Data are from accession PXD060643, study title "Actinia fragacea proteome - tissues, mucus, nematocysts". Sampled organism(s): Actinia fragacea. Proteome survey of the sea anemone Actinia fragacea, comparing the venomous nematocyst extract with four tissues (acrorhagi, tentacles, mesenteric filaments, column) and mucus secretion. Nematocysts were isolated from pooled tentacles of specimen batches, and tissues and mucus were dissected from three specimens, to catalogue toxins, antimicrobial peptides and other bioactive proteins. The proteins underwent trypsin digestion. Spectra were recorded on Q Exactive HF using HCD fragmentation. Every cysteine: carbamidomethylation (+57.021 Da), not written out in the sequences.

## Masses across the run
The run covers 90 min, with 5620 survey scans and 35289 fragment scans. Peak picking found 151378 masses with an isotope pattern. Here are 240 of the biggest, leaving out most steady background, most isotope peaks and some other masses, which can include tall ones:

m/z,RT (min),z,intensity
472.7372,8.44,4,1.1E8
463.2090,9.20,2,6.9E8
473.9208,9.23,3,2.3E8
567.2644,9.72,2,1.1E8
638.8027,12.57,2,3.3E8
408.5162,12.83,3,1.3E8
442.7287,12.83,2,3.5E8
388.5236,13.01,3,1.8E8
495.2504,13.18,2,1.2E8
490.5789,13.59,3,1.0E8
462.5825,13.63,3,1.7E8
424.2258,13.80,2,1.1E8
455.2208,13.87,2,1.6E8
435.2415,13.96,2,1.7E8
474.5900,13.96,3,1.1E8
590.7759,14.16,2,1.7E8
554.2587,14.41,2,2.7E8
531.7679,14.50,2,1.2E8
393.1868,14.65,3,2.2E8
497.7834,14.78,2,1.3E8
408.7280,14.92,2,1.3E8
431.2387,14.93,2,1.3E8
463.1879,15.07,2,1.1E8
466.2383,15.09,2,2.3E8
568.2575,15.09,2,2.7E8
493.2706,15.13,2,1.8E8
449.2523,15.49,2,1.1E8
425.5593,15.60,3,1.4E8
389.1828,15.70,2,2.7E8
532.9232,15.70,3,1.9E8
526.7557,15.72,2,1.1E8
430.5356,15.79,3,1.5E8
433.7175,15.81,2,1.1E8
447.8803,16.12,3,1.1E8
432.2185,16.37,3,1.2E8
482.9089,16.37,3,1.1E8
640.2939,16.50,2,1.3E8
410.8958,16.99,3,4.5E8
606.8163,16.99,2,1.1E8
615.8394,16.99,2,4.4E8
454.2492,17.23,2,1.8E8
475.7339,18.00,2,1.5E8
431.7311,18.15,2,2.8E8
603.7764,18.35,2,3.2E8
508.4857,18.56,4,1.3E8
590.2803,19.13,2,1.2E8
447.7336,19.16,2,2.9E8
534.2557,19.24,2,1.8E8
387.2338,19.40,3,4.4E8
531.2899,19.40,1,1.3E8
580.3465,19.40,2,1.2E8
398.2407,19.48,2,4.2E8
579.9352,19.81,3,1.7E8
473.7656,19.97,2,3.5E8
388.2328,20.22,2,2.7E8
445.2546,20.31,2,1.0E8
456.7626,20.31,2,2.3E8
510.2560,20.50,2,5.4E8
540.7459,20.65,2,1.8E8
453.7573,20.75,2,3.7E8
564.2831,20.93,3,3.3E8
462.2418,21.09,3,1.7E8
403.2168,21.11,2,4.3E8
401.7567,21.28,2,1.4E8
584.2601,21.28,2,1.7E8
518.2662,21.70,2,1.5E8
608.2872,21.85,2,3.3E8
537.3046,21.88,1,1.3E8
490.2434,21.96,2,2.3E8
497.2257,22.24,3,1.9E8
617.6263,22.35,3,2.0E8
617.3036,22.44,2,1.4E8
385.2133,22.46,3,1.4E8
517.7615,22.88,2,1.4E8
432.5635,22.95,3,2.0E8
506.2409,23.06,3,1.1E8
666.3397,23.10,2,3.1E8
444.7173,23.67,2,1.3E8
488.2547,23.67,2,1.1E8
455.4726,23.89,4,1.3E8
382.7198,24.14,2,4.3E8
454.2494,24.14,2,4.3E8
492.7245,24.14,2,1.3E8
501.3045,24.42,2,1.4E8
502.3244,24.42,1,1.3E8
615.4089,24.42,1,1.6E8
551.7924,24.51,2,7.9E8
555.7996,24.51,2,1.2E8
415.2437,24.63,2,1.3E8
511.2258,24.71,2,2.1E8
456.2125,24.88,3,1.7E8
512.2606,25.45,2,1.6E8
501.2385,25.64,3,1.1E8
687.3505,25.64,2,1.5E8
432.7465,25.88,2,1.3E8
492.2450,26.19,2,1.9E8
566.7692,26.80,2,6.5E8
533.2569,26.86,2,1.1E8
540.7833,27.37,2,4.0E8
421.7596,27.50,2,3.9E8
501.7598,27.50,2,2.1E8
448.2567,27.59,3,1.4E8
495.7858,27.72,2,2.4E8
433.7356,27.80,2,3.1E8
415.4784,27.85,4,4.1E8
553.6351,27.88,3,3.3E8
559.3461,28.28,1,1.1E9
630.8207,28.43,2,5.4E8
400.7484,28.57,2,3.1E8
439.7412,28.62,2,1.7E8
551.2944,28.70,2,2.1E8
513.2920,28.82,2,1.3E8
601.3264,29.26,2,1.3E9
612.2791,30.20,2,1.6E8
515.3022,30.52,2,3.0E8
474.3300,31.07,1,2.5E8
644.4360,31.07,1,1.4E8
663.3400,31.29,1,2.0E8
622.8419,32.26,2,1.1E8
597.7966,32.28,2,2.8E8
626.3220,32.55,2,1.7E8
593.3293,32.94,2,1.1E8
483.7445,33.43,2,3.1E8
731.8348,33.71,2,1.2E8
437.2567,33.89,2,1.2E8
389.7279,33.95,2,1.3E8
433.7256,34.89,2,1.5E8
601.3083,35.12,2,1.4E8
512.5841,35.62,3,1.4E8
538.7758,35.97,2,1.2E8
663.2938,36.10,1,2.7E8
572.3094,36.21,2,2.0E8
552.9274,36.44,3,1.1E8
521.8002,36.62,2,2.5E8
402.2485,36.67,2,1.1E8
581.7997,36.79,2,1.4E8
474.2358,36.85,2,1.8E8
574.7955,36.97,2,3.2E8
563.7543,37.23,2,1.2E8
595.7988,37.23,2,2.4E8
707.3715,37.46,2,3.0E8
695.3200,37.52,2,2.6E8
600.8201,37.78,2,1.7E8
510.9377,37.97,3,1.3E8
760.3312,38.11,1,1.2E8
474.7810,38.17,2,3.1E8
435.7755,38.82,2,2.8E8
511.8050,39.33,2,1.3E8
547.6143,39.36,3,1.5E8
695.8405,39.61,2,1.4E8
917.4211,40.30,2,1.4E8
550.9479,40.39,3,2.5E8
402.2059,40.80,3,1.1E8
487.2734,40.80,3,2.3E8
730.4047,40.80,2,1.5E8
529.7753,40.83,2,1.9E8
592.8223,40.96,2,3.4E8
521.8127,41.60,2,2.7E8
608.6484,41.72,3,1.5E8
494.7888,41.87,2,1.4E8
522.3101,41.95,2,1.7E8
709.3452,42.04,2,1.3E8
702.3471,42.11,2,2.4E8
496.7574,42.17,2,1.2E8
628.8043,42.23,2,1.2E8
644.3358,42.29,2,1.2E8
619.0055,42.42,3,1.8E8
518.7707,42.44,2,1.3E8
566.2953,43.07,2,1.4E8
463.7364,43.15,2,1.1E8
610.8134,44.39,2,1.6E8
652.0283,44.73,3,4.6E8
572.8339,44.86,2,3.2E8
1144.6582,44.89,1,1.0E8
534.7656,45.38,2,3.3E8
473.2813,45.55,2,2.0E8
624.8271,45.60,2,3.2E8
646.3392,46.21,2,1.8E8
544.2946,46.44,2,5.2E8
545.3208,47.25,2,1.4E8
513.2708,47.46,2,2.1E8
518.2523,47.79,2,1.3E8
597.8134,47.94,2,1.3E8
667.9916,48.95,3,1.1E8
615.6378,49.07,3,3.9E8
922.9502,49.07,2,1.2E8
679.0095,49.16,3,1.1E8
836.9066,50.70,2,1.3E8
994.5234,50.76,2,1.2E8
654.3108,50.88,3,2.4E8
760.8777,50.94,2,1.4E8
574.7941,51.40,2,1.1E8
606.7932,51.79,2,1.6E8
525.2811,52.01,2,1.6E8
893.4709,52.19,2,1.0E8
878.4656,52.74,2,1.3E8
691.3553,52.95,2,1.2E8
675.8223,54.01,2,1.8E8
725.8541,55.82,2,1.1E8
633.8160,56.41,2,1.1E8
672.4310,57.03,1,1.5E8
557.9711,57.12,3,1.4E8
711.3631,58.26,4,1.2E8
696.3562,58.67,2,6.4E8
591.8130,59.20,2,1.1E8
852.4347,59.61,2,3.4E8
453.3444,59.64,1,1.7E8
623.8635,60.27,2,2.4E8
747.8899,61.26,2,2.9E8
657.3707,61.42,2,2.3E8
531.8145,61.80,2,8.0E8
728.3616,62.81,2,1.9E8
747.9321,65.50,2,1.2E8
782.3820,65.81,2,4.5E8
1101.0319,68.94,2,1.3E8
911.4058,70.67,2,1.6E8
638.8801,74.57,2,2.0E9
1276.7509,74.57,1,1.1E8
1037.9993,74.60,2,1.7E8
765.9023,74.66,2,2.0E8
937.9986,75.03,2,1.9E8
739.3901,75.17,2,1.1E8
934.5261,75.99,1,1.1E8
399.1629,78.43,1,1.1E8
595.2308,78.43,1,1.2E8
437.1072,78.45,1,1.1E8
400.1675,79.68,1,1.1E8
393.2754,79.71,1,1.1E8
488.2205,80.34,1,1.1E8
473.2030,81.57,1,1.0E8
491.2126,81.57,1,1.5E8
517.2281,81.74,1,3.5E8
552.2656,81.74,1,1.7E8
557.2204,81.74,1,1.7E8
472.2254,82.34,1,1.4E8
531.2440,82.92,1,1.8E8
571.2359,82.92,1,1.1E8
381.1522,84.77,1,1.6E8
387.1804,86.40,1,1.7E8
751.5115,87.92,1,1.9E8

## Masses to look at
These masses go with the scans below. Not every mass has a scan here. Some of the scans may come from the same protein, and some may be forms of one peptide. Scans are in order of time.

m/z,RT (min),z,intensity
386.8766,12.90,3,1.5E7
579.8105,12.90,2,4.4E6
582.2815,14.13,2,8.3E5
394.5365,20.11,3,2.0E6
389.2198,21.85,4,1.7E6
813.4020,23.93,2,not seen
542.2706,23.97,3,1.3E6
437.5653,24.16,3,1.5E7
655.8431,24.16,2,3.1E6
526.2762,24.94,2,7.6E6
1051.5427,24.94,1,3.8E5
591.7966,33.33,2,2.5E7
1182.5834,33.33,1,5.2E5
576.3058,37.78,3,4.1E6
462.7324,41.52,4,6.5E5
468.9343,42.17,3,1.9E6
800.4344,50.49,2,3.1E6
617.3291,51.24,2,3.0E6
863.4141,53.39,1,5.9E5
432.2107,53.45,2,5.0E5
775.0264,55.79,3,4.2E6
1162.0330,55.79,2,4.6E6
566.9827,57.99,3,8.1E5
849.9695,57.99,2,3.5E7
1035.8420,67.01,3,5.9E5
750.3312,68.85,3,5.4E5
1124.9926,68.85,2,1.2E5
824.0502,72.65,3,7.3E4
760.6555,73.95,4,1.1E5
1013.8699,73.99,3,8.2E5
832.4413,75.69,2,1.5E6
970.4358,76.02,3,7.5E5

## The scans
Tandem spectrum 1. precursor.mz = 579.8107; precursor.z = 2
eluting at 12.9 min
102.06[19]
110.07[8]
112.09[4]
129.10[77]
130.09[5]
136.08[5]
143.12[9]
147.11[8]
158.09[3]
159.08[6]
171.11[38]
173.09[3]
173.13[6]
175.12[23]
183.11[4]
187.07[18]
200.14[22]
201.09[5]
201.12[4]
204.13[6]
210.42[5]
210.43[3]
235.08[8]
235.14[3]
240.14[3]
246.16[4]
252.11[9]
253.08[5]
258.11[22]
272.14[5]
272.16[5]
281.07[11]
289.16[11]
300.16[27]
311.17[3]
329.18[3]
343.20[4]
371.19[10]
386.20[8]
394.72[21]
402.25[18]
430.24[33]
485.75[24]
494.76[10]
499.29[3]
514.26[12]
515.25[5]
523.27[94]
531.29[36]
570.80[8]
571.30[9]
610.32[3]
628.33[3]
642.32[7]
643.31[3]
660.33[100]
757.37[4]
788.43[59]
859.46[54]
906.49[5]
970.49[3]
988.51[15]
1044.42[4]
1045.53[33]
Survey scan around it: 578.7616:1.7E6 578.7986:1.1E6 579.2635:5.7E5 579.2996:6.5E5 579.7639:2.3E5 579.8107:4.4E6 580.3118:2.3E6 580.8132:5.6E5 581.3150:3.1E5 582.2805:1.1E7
Best hit: IGEAKEELNR 99%
Source protein: ADP-ribosylation factor (LOC116301791, A0A6P8IJ18, Actinia tenebrosa)
Fragment matches: 175.12 (y1), 289.16 (y2), 402.25 (y3), 531.29 (y4), 660.33 (y5), 788.43 (y6), 394.72 (y6 2+), 859.46 (y7), 430.24 (y7 2+), 988.51 (y8), 494.76 (y8 2+), 1045.53 (y9), 523.27 (y9 2+), 171.11 (b2), 300.16 (b3), 371.19 (b4), 499.29 (b5), 628.33 (b6), 757.37 (b7), 158.09 (y1-NH3), 272.14 (y2-NH3), 514.26 (y4-NH3), 642.32 (y5-H2O), 386.20 (y6-NH3 2+), 970.49 (y8-H2O), 485.75 (y8-H2O 2+), 610.32 (b6-H2O), 143.12 (a2), 272.16 (a3), 343.20 (a4), 570.80 (parent-H2O 2+), 571.30 (parent-NH3 2+), 159.08 (int GE-CO), 173.09 (int EA-CO), 187.07 (int GE), 200.14 (int AK), 201.09 (int EA), 258.11 (int GEA), 311.17 (int EAK-H2O), 329.18 (int EAK), 102.06 (imm(E)), 112.09 (imm(R-NH3))

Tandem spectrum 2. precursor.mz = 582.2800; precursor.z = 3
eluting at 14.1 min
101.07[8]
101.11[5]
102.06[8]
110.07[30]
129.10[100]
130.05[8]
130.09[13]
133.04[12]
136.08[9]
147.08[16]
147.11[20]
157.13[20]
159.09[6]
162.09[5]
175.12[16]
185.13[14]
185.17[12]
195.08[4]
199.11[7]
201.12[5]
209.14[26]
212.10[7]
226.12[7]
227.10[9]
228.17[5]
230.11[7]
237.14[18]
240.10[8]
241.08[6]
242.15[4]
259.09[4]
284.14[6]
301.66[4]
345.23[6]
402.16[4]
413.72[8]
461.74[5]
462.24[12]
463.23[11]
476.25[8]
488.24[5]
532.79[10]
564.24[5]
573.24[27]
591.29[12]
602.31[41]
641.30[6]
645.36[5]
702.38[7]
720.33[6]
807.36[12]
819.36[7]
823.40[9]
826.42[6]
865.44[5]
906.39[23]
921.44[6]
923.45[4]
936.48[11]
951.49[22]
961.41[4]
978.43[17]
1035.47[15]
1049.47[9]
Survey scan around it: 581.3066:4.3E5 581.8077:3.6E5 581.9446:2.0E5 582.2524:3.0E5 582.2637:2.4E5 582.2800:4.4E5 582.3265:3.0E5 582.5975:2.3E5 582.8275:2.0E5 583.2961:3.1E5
Best hit: HVPEPSSSSSDEVMKK via the M+1 peak 75%; alternatively another sequence or form 25%
Source protein: ADP-ribosylation factor GTPase-activating protein 3-like (LOC116289399, A0A6P8HHS7, Actinia tenebrosa), if the peptide is right
Fragment matches: 147.11 (y1), 923.45 (y8), 641.30 (y12 2+), 237.14 (b2), 463.23 (b4), 129.10 (y1-H2O), 130.09 (y1-NH3), 209.14 (a2), 101.11 (imm(K)), 102.06 (imm(E)), 110.07 (imm(H))

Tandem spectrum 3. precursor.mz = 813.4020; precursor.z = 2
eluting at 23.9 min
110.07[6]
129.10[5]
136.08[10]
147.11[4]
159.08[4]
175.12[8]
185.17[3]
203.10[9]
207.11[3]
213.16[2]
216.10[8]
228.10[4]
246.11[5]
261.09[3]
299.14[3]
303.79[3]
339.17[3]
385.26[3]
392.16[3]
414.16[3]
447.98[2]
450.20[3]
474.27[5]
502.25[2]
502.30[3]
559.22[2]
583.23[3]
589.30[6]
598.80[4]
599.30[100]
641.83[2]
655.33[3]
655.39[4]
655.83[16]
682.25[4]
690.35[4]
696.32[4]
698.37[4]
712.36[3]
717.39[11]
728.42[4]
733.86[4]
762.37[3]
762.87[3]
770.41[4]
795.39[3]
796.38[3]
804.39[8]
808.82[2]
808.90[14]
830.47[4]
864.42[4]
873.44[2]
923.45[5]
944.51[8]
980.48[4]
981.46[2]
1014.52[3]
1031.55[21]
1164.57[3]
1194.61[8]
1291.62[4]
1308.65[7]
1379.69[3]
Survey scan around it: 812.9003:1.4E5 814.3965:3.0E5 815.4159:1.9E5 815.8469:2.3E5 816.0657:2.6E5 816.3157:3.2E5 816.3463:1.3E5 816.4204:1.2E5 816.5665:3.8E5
Best hit: TGSANYSNIKDEVAR via the M+1 peak 99%
Source protein: ADP-ribosylation factor GTPase-activating protein 3-like (LOC116289399, A0A6P8HHS7, Actinia tenebrosa)
Fragment matches: 175.12 (y1), 474.27 (y4), 589.30 (y5), 717.39 (y6), 830.47 (y7), 944.51 (y8), 1031.55 (y9), 1194.61 (y10), 1308.65 (y11), 1379.69 (y12), 690.35 (y12 2+), 733.86 (y13 2+), 762.37 (y14 2+), 159.08 (b2), 246.11 (b3), 1014.52 (y9-NH3), 1291.62 (y11-NH3), 228.10 (b3-H2O), 299.14 (b4-H2O), 414.16 (b5-NH3), 804.39 (parent-NH3 2+), 216.10 (int GSA), 136.08 (imm(Y)), 762.87 (y14 2+ isotope)

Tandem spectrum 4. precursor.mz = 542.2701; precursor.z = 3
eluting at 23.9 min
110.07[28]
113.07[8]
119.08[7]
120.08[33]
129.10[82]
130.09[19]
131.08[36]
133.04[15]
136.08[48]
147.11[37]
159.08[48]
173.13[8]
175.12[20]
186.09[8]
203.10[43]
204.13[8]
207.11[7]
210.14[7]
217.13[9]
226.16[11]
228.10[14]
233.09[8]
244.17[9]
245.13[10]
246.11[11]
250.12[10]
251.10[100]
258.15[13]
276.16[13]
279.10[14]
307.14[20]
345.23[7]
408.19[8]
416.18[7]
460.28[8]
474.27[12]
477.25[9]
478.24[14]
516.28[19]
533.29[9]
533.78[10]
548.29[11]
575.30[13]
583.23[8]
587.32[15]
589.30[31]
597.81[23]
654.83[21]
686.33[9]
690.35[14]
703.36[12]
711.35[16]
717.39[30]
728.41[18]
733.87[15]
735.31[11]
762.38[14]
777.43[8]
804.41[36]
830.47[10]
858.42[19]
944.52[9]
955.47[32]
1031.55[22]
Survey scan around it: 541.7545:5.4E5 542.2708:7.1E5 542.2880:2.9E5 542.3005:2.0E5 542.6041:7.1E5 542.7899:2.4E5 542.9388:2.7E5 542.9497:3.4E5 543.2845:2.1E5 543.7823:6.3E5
Best hit: TGSANYSNIKDEVAR 99%
Source protein: ADP-ribosylation factor GTPase-activating protein 3-like (LOC116289399, A0A6P8HHS7, Actinia tenebrosa)
Fragment matches: 175.12 (y1), 345.23 (y3), 474.27 (y4), 589.30 (y5), 717.39 (y6), 830.47 (y7), 944.52 (y8), 1031.55 (y9), 516.28 (y9 2+), 597.81 (y10 2+), 654.83 (y11 2+), 690.35 (y12 2+), 733.87 (y13 2+), 762.38 (y14 2+), 159.08 (b2), 246.11 (b3), 228.10 (b3-H2O), 131.08 (a2), 136.08 (imm(Y))

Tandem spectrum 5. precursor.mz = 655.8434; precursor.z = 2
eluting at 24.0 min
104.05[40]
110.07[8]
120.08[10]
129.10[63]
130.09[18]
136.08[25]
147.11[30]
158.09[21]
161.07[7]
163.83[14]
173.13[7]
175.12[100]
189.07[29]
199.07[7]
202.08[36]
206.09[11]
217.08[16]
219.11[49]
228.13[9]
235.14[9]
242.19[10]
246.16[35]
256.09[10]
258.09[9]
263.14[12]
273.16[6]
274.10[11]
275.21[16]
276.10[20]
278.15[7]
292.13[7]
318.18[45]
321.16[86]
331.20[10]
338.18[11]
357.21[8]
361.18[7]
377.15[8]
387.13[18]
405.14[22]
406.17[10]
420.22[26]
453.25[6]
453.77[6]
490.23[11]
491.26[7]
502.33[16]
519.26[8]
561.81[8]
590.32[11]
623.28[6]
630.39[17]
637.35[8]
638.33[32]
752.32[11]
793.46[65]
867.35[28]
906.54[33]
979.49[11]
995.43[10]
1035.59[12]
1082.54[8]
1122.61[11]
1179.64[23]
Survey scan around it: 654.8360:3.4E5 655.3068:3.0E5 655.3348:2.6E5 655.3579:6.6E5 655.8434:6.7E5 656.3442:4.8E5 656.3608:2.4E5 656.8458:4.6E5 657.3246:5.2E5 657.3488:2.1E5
Best hit: MGSEIYQNLKK 99%
Source protein: Enolase (LOC116297526, A0A6P8I1G4, Actinia tenebrosa)
Fragment matches: 147.11 (y1), 275.21 (y2), 502.33 (y4), 630.39 (y5), 793.46 (y6), 906.54 (y7), 453.77 (y7 2+), 1035.59 (y8), 1122.61 (y9), 561.81 (y9 2+), 1179.64 (y10), 590.32 (y10 2+), 189.07 (b2), 276.10 (b3), 405.14 (b4), 129.10 (y1-H2O), 130.09 (y1-NH3), 258.09 (b3-H2O), 387.13 (b4-H2O), 161.07 (a2), 377.15 (a4), 256.09 (int GSE-H2O), 274.10 (int GSE), 406.17 (int YQN), 519.26 (int IYQN), 104.05 (imm(M)), 136.08 (imm(Y))

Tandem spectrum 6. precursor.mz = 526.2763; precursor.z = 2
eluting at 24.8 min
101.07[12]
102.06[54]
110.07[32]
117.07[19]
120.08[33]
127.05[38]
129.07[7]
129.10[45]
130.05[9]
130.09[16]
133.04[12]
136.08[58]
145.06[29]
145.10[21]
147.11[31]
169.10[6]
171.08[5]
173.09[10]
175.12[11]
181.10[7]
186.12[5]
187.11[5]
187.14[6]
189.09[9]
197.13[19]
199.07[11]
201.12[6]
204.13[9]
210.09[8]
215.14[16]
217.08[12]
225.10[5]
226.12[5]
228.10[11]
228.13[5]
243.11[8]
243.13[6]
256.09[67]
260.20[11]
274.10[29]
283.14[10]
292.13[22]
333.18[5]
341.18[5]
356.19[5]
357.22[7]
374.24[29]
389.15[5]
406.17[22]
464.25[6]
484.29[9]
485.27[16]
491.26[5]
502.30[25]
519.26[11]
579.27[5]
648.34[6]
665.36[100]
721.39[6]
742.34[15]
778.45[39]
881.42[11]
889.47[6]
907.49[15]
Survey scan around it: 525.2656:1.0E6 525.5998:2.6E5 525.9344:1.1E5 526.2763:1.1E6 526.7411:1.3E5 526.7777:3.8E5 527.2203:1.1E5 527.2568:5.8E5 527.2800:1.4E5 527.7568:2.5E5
Best hit: GSEIYQNLK 99%
Source protein: Enolase (LOC116297526, A0A6P8I1G4, Actinia tenebrosa)
Fragment matches: 147.11 (y1), 260.20 (y2), 374.24 (y3), 502.30 (y4), 665.36 (y5), 333.18 (y5 2+), 778.45 (y6), 907.49 (y7), 145.06 (b2), 274.10 (b3), 129.10 (y1-H2O), 130.09 (y1-NH3), 357.22 (y3-NH3), 484.29 (y4-H2O), 485.27 (y4-NH3), 648.34 (y5-NH3), 889.47 (y7-H2O), 127.05 (b2-H2O), 256.09 (b3-H2O), 117.07 (a2), 189.09 (int SE-CO), 199.07 (int SE-H2O), 215.14 (int EI-CO), 217.08 (int SE), 228.13 (int NL), 243.11 (int QN), 243.13 (int EI), 292.13 (int YQ), 356.19 (int QNL), 406.17 (int YQN), 519.26 (int IYQN), 101.07 (imm(Q)), 102.06 (imm(E)), 136.08 (imm(Y))

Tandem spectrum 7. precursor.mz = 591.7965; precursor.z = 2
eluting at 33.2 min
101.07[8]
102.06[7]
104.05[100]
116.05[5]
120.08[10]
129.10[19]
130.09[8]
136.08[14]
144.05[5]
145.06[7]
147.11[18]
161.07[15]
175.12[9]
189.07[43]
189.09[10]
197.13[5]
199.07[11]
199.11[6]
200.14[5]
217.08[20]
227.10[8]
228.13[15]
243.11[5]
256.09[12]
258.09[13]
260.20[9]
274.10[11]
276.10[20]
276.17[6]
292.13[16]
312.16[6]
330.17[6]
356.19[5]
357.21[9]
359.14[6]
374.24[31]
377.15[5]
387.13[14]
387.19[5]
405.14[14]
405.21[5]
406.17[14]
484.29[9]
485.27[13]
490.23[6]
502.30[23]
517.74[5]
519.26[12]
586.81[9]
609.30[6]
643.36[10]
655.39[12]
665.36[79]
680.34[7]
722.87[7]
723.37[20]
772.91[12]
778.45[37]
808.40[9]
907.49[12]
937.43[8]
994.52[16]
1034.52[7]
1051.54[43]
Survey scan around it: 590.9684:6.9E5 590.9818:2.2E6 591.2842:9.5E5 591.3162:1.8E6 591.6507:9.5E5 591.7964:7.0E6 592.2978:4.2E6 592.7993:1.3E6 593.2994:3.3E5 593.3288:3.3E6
Relative to scan 5, this peptide measures about 128.09 Da lighter. Recurring here: scan 5's b2, b3, b4 and y1. Shifted by that mass: scan 5's y4 to 374.24 (y3 here), y5 to 502.30 (y4 here), y6 to 665.36 (y5 here), y7 to 778.45 (y6 here), y8 to 907.49 (y7 here).
Best hit: MGSEIYQNLK 99%
Source protein: Enolase (LOC116297526, A0A6P8I1G4, Actinia tenebrosa)
Fragment matches: 147.11 (y1), 260.20 (y2), 374.24 (y3), 502.30 (y4), 665.36 (y5), 778.45 (y6), 907.49 (y7), 994.52 (y8), 1051.54 (y9), 189.07 (b2), 276.10 (b3), 405.14 (b4), 129.10 (y1-H2O), 130.09 (y1-NH3), 357.21 (y3-NH3), 484.29 (y4-H2O), 485.27 (y4-NH3), 1034.52 (y9-NH3), 258.09 (b3-H2O), 387.13 (b4-H2O), 161.07 (a2), 377.15 (a4), 145.06 (int GS), 189.09 (int SE-CO), 199.07 (int SE-H2O), 200.14 (int NL-CO), 217.08 (int SE), 228.13 (int NL), 243.11 (int QN), 256.09 (int GSE-H2O), 274.10 (int GSE), 292.13 (int YQ), 312.16 (int SEI-H2O), 330.17 (int SEI), 356.19 (int QNL), 387.19 (int GSEI), 405.21 (int IYQ), 406.17 (int YQN), 519.26 (int IYQN), 101.07 (imm(Q)), 102.06 (imm(E)), 104.05 (imm(M)), 136.08 (imm(Y))

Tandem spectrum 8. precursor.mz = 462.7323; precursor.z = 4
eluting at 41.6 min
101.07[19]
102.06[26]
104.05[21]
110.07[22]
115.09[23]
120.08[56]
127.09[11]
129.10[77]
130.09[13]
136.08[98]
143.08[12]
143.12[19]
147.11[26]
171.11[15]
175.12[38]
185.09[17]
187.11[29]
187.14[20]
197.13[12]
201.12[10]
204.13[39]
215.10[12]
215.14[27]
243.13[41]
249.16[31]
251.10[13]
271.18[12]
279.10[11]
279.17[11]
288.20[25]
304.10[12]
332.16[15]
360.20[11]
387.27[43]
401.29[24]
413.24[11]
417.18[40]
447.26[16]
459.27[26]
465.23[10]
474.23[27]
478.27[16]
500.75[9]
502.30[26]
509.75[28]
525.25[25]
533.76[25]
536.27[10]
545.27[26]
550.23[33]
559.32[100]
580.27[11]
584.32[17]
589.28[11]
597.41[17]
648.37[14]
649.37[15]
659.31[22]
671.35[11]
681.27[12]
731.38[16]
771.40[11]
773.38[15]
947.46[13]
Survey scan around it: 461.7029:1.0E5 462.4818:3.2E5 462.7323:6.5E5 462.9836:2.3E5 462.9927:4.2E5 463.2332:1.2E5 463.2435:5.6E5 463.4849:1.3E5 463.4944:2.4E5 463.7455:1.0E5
Best hit: IEIGMDVAASEFHKDGK via the M+1 peak 99%
Source protein: Enolase (LOC116297526, A0A6P8I1G4, Actinia tenebrosa)
Fragment matches: 147.11 (y1), 204.13 (y2), 447.26 (y4), 584.32 (y5), 731.38 (y6), 947.46 (y8), 474.23 (y8 2+), 509.75 (y9 2+), 545.27 (y10 2+), 243.13 (b2), 413.24 (b4), 659.31 (b6), 129.10 (y1-H2O), 130.09 (y1-NH3), 187.11 (y2-NH3), 465.23 (y8-H2O 2+), 500.75 (y9-H2O 2+), 536.27 (y10-H2O 2+), 215.14 (a2), 304.10 (int GMD), 417.18 (int IGMD), 102.06 (imm(E)), 104.05 (imm(M)), 110.07 (imm(H)), 120.08 (imm(F))

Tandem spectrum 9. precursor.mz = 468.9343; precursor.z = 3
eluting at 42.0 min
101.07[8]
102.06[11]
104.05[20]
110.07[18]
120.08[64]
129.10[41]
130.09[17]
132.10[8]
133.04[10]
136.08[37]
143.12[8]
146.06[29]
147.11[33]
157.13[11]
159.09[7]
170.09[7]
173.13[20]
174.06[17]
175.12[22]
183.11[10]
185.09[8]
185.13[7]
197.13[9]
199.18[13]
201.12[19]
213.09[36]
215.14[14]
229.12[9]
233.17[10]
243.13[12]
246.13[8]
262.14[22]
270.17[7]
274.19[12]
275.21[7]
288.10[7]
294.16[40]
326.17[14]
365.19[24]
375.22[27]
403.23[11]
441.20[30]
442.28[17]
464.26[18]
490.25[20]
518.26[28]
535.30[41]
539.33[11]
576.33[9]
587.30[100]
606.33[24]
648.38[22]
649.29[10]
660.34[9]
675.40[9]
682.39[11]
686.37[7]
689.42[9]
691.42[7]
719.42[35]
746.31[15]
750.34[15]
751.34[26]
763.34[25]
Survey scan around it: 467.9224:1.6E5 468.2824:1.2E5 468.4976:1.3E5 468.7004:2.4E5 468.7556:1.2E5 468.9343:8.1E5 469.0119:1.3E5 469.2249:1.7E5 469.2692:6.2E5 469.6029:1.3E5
Best hit: LNHVAIAVPDLDK 99%
Source protein: Methylmalonyl-CoA epimerase, mitochondrial (LOC116306131, A0A6P8J344, Actinia tenebrosa)
Fragment matches: 147.11 (y1), 262.14 (y2), 375.22 (y3), 490.25 (y4), 587.30 (y5), 294.16 (y5 2+), 686.37 (y6), 365.19 (b3), 464.26 (b4), 535.30 (b5), 648.38 (b6), 719.42 (b7), 129.10 (y1-H2O), 130.09 (y1-NH3), 691.42 (a7), 326.17 (int PDL), 441.20 (int PDLD), 110.07 (imm(H))

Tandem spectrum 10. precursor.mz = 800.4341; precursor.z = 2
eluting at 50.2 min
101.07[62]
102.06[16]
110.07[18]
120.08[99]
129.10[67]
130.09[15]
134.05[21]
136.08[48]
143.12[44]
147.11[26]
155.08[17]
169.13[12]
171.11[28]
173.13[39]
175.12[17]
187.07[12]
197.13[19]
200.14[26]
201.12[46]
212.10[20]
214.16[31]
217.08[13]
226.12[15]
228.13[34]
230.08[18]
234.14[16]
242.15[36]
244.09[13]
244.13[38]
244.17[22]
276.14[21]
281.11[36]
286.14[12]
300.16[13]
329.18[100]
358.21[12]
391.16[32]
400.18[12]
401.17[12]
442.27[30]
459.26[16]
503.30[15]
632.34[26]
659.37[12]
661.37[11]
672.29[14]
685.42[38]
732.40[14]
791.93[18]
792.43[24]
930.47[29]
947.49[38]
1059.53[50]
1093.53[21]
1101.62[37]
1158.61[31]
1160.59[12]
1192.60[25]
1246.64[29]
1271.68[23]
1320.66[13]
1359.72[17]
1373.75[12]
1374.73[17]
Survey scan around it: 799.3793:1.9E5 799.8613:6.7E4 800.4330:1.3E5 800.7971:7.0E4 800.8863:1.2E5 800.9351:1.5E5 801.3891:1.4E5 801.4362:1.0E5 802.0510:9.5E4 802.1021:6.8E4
Best hit: SIQIVGDDLTVTNPK 99%
Source protein: Enolase (LOC116297526, A0A6P8I1G4, Actinia tenebrosa)
Fragment matches: 147.11 (y1), 244.17 (y2), 358.21 (y3), 459.26 (y4), 659.37 (y6), 1059.53 (y10), 1158.61 (y11), 1271.68 (y12), 201.12 (b2), 329.18 (b3), 442.27 (b4), 129.10 (y1-H2O), 130.09 (y1-NH3), 173.13 (a2), 791.93 (parent-NH3 2+), 401.17 (int GDDL), 101.07 (imm(Q)), 792.43 (parent-NH3 2+ isotope)

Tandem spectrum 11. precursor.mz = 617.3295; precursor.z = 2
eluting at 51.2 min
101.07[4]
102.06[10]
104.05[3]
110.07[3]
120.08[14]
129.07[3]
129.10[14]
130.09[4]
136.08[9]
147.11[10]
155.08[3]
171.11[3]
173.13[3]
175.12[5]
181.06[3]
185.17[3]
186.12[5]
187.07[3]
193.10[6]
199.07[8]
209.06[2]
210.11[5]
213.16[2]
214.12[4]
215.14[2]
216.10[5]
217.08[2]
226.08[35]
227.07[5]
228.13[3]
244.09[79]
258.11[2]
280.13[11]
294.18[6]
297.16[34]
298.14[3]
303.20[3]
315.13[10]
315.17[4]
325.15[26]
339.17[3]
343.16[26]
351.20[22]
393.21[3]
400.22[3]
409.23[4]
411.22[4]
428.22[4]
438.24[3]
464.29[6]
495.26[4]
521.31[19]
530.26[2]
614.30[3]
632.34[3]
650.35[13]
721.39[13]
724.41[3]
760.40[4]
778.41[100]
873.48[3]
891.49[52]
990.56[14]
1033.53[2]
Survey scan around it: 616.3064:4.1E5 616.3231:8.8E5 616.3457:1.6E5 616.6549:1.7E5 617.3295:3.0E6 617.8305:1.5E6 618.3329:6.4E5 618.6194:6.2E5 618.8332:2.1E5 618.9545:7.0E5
Best hit: ENVLGAEGLGFK 99%
Source protein: Medium-chain specific acyl-CoA dehydrogenase, mitochondrial (LOC116293802, A0A6P8HX40, Actinia tenebrosa)
Fragment matches: 147.11 (y1), 294.18 (y2), 351.20 (y3), 464.29 (y4), 521.31 (y5), 650.35 (y6), 721.39 (y7), 778.41 (y8), 891.49 (y9), 990.56 (y10), 244.09 (b2), 343.16 (b3), 129.10 (y1-H2O), 130.09 (y1-NH3), 632.34 (y6-H2O), 760.40 (y8-H2O), 873.48 (y9-H2O), 226.08 (b2-H2O), 227.07 (b2-NH3), 325.15 (b3-H2O), 438.24 (b4-H2O), 495.26 (b5-H2O), 102.06 (a1), 216.10 (a2), 315.17 (a3), 101.07 (int GA-CO), 129.07 (int GA), 171.11 (int LG), 185.17 (int VL-CO), 186.12 (int NV-CO), 187.07 (int EG), 213.16 (int VL), 214.12 (int NV), 228.13 (int GLG), 258.11 (int GAE), 315.13 (int GAEG), 120.08 (imm(F))

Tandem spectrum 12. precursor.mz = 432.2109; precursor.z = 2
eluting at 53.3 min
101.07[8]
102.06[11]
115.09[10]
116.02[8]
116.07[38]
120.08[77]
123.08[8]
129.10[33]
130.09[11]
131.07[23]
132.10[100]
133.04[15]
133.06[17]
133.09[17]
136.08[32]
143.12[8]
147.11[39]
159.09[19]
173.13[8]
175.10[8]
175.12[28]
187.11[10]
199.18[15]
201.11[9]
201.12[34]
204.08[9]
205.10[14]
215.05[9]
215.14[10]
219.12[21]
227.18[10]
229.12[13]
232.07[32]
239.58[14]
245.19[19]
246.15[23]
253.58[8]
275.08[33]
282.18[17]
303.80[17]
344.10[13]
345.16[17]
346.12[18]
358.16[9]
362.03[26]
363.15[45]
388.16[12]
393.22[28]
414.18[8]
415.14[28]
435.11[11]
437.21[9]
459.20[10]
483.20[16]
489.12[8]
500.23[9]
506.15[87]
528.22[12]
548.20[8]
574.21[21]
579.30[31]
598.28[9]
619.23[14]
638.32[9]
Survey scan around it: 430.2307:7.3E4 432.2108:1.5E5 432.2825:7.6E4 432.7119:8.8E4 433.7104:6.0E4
Best hit: ACNCLLL 95%
Source protein: Enolase (LOC116297526, A0A6P8I1G4, Actinia tenebrosa)
Fragment matches: 132.10 (y1), 245.19 (y2), 232.07 (b2), 346.12 (b3), 506.15 (b4), 619.23 (b5), 227.18 (y2-H2O), 489.12 (b4-NH3), 204.08 (a2), 388.16 (int NCL), 435.11 (int CNC), 548.20 (int CNCL), 133.04 (imm(C(cam)))

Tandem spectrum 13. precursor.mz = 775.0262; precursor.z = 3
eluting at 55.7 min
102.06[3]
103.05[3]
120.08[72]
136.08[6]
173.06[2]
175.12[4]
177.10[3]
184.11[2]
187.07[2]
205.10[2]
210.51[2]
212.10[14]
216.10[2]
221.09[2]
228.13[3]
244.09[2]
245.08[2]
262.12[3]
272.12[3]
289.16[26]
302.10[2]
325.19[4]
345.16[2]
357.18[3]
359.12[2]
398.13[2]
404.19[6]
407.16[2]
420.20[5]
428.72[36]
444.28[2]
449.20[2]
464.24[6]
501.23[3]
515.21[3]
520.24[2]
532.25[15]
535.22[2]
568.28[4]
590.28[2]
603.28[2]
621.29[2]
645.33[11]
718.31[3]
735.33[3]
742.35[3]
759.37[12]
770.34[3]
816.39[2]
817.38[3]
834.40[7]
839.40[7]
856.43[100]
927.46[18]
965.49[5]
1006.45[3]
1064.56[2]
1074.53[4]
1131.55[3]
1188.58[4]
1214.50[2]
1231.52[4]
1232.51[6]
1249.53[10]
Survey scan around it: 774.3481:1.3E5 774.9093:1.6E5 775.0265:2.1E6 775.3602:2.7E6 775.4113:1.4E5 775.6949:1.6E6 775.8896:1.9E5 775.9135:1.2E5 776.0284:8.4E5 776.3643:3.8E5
Best hit: YGIDATNVGDEGGFAPNIQDNR 99%
Source protein: Enolase (LOC116297526, A0A6P8I1G4, Actinia tenebrosa)
Fragment matches: 175.12 (y1), 289.16 (y2), 404.19 (y3), 532.25 (y4), 645.33 (y5), 759.37 (y6), 856.43 (y7), 428.72 (y7 2+), 927.46 (y8), 464.24 (y8 2+), 1074.53 (y9), 1131.55 (y10), 1188.58 (y11), 221.09 (b2), 449.20 (b4), 520.24 (b5), 621.29 (b6), 735.33 (b7), 834.40 (b8), 1006.45 (b10), 1249.53 (b13), 742.35 (y6-NH3), 839.40 (y7-NH3), 420.20 (y7-NH3 2+), 603.28 (b6-H2O), 718.31 (b7-NH3), 816.39 (b8-H2O), 817.38 (b8-NH3), 1231.52 (b13-H2O), 1232.51 (b13-NH3), 173.06 (int GD), 177.10 (int GF-CO), 184.11 (int PN-CO), 187.07 (int DA), 205.10 (int GF), 212.10 (int PN), 216.10 (int TN), 228.13 (int NI), 244.09 (int QD), 245.08 (int DE), 262.12 (int GGF), 272.12 (int VGD), 302.10 (int GDE), 325.19 (int PNI), 357.18 (int IQD), 359.12 (int GDEG), 568.28 (int PNIQD), 102.06 (imm(E)), 120.08 (imm(F)), 136.08 (imm(Y))

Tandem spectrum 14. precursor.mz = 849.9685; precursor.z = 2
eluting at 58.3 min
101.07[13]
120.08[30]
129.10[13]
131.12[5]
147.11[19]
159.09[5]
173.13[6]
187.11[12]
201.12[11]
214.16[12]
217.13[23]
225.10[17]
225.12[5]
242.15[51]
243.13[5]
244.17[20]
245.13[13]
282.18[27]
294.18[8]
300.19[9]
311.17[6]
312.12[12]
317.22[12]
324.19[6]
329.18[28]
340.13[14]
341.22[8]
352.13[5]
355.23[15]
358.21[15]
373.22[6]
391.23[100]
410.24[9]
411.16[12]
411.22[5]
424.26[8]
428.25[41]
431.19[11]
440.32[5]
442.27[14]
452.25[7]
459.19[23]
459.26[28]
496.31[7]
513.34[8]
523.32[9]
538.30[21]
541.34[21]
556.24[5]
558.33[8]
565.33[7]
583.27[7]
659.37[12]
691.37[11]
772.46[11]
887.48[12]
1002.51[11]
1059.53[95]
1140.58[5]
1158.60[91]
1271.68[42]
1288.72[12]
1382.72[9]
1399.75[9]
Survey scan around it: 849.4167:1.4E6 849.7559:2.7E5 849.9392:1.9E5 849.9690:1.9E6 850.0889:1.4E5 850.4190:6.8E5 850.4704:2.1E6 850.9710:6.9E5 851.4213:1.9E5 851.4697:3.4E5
Compared with scan 10, the neutral mass is about 99.07 Da heavier. The peaks in common include scan 10's y1, y2, y3, y4, y6, y10, y11 and y12. Shifted by that mass: that scan's b2 to 300.19 (b3 here), b3 to 428.25 (b4 here), b4 to 541.34 (b5 here).
Best hit: VSIQIVGDDLTVTNPK 99%
Source protein: Enolase (LOC116297526, A0A6P8I1G4, Actinia tenebrosa)
Fragment matches: 147.11 (y1), 244.17 (y2), 358.21 (y3), 459.26 (y4), 558.33 (y5), 659.37 (y6), 772.46 (y7), 887.48 (y8), 1002.51 (y9), 1059.53 (y10), 1158.60 (y11), 1271.68 (y12), 1399.75 (y13), 187.11 (b2), 300.19 (b3), 428.25 (b4), 541.34 (b5), 129.10 (y1-H2O), 1140.58 (y11-H2O), 1382.72 (y13-NH3), 691.37 (y13-H2O 2+), 282.18 (b3-H2O), 410.24 (b4-H2O), 411.22 (b4-NH3), 523.32 (b5-H2O), 513.34 (a5), 173.13 (int SI-CO), 201.12 (int SI), 214.16 (int IQ-CO), 242.15 (int IQ), 311.17 (int SIQ-H2O), 329.18 (int SIQ), 341.22 (int QIV), 355.23 (int IQI), 442.27 (int SIQI), 101.07 (imm(Q))

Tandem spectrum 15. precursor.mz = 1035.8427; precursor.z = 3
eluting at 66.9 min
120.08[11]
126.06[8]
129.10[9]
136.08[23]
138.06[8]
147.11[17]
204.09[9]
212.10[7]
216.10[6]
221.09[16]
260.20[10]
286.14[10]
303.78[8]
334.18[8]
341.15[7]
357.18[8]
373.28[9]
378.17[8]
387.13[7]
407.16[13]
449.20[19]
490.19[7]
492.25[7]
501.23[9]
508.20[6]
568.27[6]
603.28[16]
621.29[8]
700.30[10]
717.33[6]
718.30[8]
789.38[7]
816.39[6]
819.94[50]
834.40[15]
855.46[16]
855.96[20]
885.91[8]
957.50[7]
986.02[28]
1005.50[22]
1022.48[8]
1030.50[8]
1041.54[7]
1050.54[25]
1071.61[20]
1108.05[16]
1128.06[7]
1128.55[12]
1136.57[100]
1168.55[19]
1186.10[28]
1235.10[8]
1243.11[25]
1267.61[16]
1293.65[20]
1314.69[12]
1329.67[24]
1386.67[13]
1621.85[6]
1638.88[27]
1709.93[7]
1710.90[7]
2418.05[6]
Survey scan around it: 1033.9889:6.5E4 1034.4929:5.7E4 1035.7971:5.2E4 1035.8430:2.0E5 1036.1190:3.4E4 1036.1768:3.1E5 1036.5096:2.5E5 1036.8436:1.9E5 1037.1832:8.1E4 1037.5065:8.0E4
Against scan 13, the neutral mass is about 782.45 Da heavier. Recurring here: scan 13's b2, b4, b6 and b8. Moved by the same mass, divided by the ion's charge: scan 13's y2 to 1071.61 (y9 here), y4 to 1314.69 (y11 here), y7 to 1638.88 (y14 here), y7 2+ to 819.94 (y14 2+ here), y8 to 1709.93 (y15 here).
Best hit: YGIDATNVGDEGGFAPNIQDNREGLELLK 99%
Source protein: Enolase (LOC116297526, A0A6P8I1G4, Actinia tenebrosa)
Fragment matches: 147.11 (y1), 260.20 (y2), 373.28 (y3), 1071.61 (y9), 1314.69 (y11), 1638.88 (y14), 819.94 (y14 2+), 1709.93 (y15), 855.46 (y15 2+), 957.50 (y17 2+), 986.02 (y18 2+), 1050.54 (y19 2+), 1108.05 (y20 2+), 1136.57 (y21 2+), 1186.10 (y22 2+), 1243.11 (y23 2+), 1293.65 (y24 2+), 1386.67 (y26 2+), 221.09 (b2), 334.18 (b3), 449.20 (b4), 621.29 (b6), 834.40 (b8), 129.10 (y1-H2O), 1621.85 (y14-NH3), 1041.54 (y19-H2O 2+), 1128.06 (y21-NH3 2+), 603.28 (b6-H2O), 717.33 (b7-H2O), 718.30 (b7-NH3), 816.39 (b8-H2O), 212.10 (int PN), 216.10 (int TN), 286.14 (int GID), 357.18 (int IQD), 568.27 (int PNIQD), 120.08 (imm(F)), 136.08 (imm(Y)), 855.96 (y15 2+ isotope), 1128.55 (y21-NH3 2+ isotope)

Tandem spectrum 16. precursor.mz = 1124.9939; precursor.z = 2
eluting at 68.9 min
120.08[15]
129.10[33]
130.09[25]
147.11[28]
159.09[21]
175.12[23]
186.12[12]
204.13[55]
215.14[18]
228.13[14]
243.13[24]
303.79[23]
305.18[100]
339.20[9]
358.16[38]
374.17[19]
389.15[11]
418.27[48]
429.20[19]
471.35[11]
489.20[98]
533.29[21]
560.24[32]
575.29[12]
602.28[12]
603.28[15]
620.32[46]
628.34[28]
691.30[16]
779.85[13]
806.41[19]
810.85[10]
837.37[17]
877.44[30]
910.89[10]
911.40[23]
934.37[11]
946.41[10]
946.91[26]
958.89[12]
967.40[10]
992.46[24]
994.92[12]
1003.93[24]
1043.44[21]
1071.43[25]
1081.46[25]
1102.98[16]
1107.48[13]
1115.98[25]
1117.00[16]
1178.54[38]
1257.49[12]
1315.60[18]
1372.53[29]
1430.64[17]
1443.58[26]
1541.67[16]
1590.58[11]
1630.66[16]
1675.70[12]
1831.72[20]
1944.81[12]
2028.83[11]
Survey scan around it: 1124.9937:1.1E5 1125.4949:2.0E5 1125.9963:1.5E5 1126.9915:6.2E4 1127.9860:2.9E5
Best hit: IEDAFDQDHWDAWSDLTGK 99%
Source protein: Enolase (LOC116297526, A0A6P8I1G4, Actinia tenebrosa)
Fragment matches: 147.11 (y1), 204.13 (y2), 305.18 (y3), 418.27 (y4), 533.29 (y5), 620.32 (y6), 806.41 (y7), 877.44 (y8), 992.46 (y9), 1178.54 (y10), 1315.60 (y11), 1430.64 (y12), 779.85 (y13 2+), 837.37 (y14 2+), 910.89 (y15 2+), 946.41 (y16 2+), 1003.93 (y17 2+), 243.13 (b2), 358.16 (b3), 429.20 (b4), 691.30 (b6), 934.37 (b8), 1071.43 (b9), 1372.53 (b11), 1443.58 (b12), 1831.72 (b15), 1944.81 (b16), 129.10 (y1-H2O), 130.09 (y1-NH3), 186.12 (y2-H2O), 1541.67 (y13-NH3), 994.92 (y17-H2O 2+), 2028.83 (b17-NH3), 1043.44 (b18-NH3 2+), 215.14 (a2), 1115.98 (parent-H2O 2+), 389.15 (int WSD), 120.08 (imm(F)), 159.09 (imm(W))

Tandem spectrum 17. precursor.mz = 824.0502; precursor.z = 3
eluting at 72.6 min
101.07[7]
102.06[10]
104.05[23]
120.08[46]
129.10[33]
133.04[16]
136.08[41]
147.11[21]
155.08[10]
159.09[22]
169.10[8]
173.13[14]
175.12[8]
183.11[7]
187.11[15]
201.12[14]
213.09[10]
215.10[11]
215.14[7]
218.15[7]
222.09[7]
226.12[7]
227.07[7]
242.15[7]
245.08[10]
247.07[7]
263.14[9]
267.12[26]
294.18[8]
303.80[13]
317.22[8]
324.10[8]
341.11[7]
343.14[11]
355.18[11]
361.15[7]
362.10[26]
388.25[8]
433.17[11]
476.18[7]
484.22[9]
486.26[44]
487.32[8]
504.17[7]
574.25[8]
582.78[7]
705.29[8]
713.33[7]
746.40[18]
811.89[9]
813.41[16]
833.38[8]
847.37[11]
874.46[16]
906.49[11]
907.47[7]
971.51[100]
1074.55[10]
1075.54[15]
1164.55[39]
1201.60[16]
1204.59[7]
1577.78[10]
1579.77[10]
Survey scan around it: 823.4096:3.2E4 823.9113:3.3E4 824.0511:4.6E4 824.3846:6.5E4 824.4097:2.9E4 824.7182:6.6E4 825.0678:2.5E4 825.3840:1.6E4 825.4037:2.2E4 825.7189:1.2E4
Best hit: MDDVLMAAYCVTEPGAGSDVAGIK 99%
Source protein: Medium-chain specific acyl-CoA dehydrogenase, mitochondrial (LOC116293802, A0A6P8HX40, Actinia tenebrosa)
Fragment matches: 147.11 (y1), 317.22 (y3), 388.25 (y4), 487.32 (y5), 746.40 (y8), 874.46 (y10), 971.51 (y11), 486.26 (y11 2+), 1201.60 (y13), 247.07 (b2), 362.10 (b3), 574.25 (b5), 705.29 (b6), 847.37 (b8), 129.10 (y1-H2O), 226.12 (int PGA), 242.15 (int AGI), 343.14 (int CVT-H2O), 361.15 (int CVT), 102.06 (imm(E)), 104.05 (imm(M)), 133.04 (imm(C(cam))), 136.08 (imm(Y))

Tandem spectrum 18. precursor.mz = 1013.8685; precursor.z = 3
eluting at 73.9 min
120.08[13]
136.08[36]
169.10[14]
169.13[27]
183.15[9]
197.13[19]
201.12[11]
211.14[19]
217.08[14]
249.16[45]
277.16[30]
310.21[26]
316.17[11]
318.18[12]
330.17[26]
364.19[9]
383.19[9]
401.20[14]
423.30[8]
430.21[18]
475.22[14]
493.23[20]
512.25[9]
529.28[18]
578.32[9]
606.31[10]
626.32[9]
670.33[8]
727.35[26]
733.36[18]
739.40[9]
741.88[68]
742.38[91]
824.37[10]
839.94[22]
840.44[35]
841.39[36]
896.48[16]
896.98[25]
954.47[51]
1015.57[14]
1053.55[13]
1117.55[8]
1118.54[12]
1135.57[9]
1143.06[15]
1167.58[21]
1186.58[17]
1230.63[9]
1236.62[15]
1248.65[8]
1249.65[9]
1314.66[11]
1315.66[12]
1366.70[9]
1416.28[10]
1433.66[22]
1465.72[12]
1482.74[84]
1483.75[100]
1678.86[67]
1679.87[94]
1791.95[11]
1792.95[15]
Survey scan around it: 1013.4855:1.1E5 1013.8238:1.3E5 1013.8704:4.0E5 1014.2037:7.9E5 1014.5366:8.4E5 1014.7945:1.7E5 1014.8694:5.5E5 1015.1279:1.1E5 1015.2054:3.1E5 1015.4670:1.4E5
Best hit: YISELAGNSTVILPVPAFNVINGGSHAGNK 99%
Source protein: Enolase (LOC116297526, A0A6P8I1G4, Actinia tenebrosa)
Fragment matches: 318.18 (y3), 670.33 (y7), 727.35 (y8), 841.39 (y9), 954.47 (y10), 1053.55 (y11), 1167.58 (y12), 1314.66 (y13), 1482.74 (y15), 741.88 (y15 2+), 1678.86 (y17), 839.94 (y17 2+), 1791.95 (y18), 896.48 (y18 2+), 277.16 (b2), 364.19 (b3), 493.23 (b4), 606.31 (b5), 1135.57 (b11), 1248.65 (b12), 824.37 (y9-NH3), 1465.72 (y15-NH3), 733.36 (y15-NH3 2+), 475.22 (b4-H2O), 1117.55 (b11-H2O), 1118.54 (b11-NH3), 1230.63 (b12-H2O), 249.16 (a2), 578.32 (a5), 169.10 (int PA), 169.13 (int PV-CO), 183.15 (int LP-CO), 197.13 (int PV), 201.12 (int IS), 211.14 (int LP), 217.08 (int SE), 310.21 (int LPV), 316.17 (int PAF), 330.17 (int ISE), 401.20 (int SELA), 423.30 (int VILP), 430.21 (int PAFN), 529.28 (int PAFNV), 120.08 (imm(F)), 136.08 (imm(Y)), 742.38 (y15 2+ isotope), 840.44 (y17 2+ isotope), 896.98 (y18 2+ isotope), 1249.65 (b12 isotope), 1315.66 (y13 isotope), 1483.75 (y15 isotope), 1679.87 (y17 isotope), 1792.95 (y18 isotope)

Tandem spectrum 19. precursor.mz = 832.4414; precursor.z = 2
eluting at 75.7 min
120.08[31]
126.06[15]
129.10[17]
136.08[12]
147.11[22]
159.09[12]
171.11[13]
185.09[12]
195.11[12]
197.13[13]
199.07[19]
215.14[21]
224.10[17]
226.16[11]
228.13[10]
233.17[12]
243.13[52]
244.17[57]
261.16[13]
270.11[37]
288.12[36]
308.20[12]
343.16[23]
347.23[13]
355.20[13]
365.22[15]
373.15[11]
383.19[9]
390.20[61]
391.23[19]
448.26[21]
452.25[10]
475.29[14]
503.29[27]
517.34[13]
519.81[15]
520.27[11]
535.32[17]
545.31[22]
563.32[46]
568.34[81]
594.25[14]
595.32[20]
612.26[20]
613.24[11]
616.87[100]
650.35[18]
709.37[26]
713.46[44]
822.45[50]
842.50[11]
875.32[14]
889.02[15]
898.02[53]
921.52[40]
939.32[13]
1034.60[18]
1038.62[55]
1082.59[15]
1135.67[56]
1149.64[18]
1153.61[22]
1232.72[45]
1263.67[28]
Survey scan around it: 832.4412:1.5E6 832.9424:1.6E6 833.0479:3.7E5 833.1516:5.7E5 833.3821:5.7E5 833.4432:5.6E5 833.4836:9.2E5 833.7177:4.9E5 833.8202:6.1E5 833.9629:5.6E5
Best hit: ESALNDLVLNFGFPK 99%
Source protein: Uncharacterized protein LOC116305772 (LOC116305772, A0A6P8J095, Actinia tenebrosa)
Fragment matches: 147.11 (y1), 244.17 (y2), 391.23 (y3), 448.26 (y4), 595.32 (y5), 709.37 (y6), 822.45 (y7), 921.52 (y8), 1034.60 (y9), 1149.64 (y10), 1263.67 (y11), 288.12 (b3), 129.10 (y1-H2O), 226.16 (y2-H2O), 199.07 (b2-H2O), 270.11 (b3-H2O), 383.19 (b4-H2O), 612.26 (b6-H2O), 613.24 (b6-NH3), 343.16 (int LND), 120.08 (imm(F))

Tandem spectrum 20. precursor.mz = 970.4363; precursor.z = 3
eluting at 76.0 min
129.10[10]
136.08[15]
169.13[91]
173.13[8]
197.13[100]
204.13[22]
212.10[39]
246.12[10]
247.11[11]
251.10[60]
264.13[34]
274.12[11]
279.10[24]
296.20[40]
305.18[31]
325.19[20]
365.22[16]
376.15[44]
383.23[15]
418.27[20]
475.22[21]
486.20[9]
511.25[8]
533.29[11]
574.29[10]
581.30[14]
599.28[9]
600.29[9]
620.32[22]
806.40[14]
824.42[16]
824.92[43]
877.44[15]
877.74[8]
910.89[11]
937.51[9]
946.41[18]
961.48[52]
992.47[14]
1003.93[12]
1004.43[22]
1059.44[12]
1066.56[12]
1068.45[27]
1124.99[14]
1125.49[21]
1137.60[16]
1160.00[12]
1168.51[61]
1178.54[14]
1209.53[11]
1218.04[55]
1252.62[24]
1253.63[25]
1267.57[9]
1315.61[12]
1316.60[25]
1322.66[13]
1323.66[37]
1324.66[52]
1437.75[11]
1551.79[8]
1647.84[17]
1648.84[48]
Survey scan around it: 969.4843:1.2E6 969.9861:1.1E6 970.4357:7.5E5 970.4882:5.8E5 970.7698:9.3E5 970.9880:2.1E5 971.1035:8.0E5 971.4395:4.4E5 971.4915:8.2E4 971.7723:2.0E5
Against scan 16, the neutral mass is about 660.31 Da heavier. Recurring here: scan 16's y7, y8, y9, y10, y11, y15 2+, y16 2+ and y17 2+.
Best hit: DYPVVSIEDAFDQDHWDAWSDLTGK 99%
Source protein: Enolase (LOC116297526, A0A6P8I1G4, Actinia tenebrosa)
Fragment matches: 204.13 (y2), 305.18 (y3), 418.27 (y4), 533.29 (y5), 620.32 (y6), 806.40 (y7), 877.44 (y8), 992.47 (y9), 1178.54 (y10), 1315.61 (y11), 910.89 (y15 2+), 946.41 (y16 2+), 1003.93 (y17 2+), 1068.45 (y18 2+), 1124.99 (y19 2+), 1168.51 (y20 2+), 1218.04 (y21 2+), 1267.57 (y22 2+), 877.74 (y23 3+), 279.10 (b2), 376.15 (b3), 475.22 (b4), 574.29 (b5), 129.10 (y1-H2O), 1059.44 (y18-H2O 2+), 1160.00 (y20-NH3 2+), 1209.53 (y21-NH3 2+), 251.10 (a2), 296.20 (int PVV), 383.23 (int PVVS), 136.08 (imm(Y)), 1004.43 (y17 2+ isotope), 1125.49 (y19 2+ isotope)

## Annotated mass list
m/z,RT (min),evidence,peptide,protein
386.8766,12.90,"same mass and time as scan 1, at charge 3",IGEAKEELNR,ADP-ribosylation factor (A0A6P8IJ18)
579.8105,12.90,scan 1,IGEAKEELNR,ADP-ribosylation factor (A0A6P8IJ18)
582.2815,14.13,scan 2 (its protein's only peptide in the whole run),HVPEPSSSSSDEVMKK via the M+1 peak (uncertain),"ADP-ribosylation factor GTPase-activating protein 3-like (A0A6P8HHS7), if the peptide is right (rests on one peptide)"
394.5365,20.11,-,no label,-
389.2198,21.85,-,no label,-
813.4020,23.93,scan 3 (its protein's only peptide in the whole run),TGSANYSNIKDEVAR via the M+1 peak,ADP-ribosylation factor GTPase-activating protein 3-like (A0A6P8HHS7) (rests on one peptide)
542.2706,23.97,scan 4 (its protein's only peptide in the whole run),TGSANYSNIKDEVAR,ADP-ribosylation factor GTPase-activating protein 3-like (A0A6P8HHS7) (rests on one peptide)
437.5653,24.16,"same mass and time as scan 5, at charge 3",MGSEIYQNLKK,Enolase (A0A6P8I1G4)
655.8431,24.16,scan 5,MGSEIYQNLKK,Enolase (A0A6P8I1G4)
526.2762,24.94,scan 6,GSEIYQNLK,Enolase (A0A6P8I1G4)
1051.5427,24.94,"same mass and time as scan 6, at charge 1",GSEIYQNLK,Enolase (A0A6P8I1G4)
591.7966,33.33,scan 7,MGSEIYQNLK,Enolase (A0A6P8I1G4)
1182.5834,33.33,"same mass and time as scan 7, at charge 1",MGSEIYQNLK,Enolase (A0A6P8I1G4)
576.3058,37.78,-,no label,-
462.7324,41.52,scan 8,IEIGMDVAASEFHKDGK via the M+1 peak,Enolase (A0A6P8I1G4)
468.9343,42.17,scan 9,LNHVAIAVPDLDK,"Methylmalonyl-CoA epimerase, mitochondrial (A0A6P8J344)"
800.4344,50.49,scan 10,SIQIVGDDLTVTNPK,Enolase (A0A6P8I1G4)
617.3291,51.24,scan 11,ENVLGAEGLGFK,"Medium-chain specific acyl-CoA dehydrogenase, mitochondrial (A0A6P8HX40)"
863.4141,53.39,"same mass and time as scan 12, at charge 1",ACNCLLL,Enolase (A0A6P8I1G4)
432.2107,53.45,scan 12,ACNCLLL,Enolase (A0A6P8I1G4)
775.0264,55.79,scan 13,YGIDATNVGDEGGFAPNIQDNR,Enolase (A0A6P8I1G4)
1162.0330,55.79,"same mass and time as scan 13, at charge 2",YGIDATNVGDEGGFAPNIQDNR,Enolase (A0A6P8I1G4)
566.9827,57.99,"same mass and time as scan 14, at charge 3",VSIQIVGDDLTVTNPK,Enolase (A0A6P8I1G4)
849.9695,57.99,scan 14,VSIQIVGDDLTVTNPK,Enolase (A0A6P8I1G4)
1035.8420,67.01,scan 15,YGIDATNVGDEGGFAPNIQDNREGLELLK,Enolase (A0A6P8I1G4)
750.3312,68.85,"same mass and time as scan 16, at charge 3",IEDAFDQDHWDAWSDLTGK,Enolase (A0A6P8I1G4)
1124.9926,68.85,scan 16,IEDAFDQDHWDAWSDLTGK,Enolase (A0A6P8I1G4)
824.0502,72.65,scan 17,MDDVLMAAYCVTEPGAGSDVAGIK,"Medium-chain specific acyl-CoA dehydrogenase, mitochondrial (A0A6P8HX40)"
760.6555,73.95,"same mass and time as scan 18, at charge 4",YISELAGNSTVILPVPAFNVINGGSHAGNK,Enolase (A0A6P8I1G4)
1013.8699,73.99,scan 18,YISELAGNSTVILPVPAFNVINGGSHAGNK,Enolase (A0A6P8I1G4)
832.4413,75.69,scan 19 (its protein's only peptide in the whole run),ESALNDLVLNFGFPK,Uncharacterized protein LOC116305772 (A0A6P8J095) (rests on one peptide)
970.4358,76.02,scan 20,DYPVVSIEDAFDQDHWDAWSDLTGK,Enolase (A0A6P8I1G4)

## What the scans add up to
- Scans 5, 6, 7, 8, 10, 12, 13, 14, 15, 16, 18 and 20: 12 peptides of Enolase (LOC116297526, A0A6P8I1G4, Actinia tenebrosa). These scans cover residues 179-208, 230-240, 246-274, 286-302, 333-373 and 383-389 of its 480 residues.
- Scans 11 and 17: 2 peptides of Medium-chain specific acyl-CoA dehydrogenase, mitochondrial (LOC116293802, A0A6P8HX40, Actinia tenebrosa). These scans cover residues 161-184 and 269-280 of its 433 residues.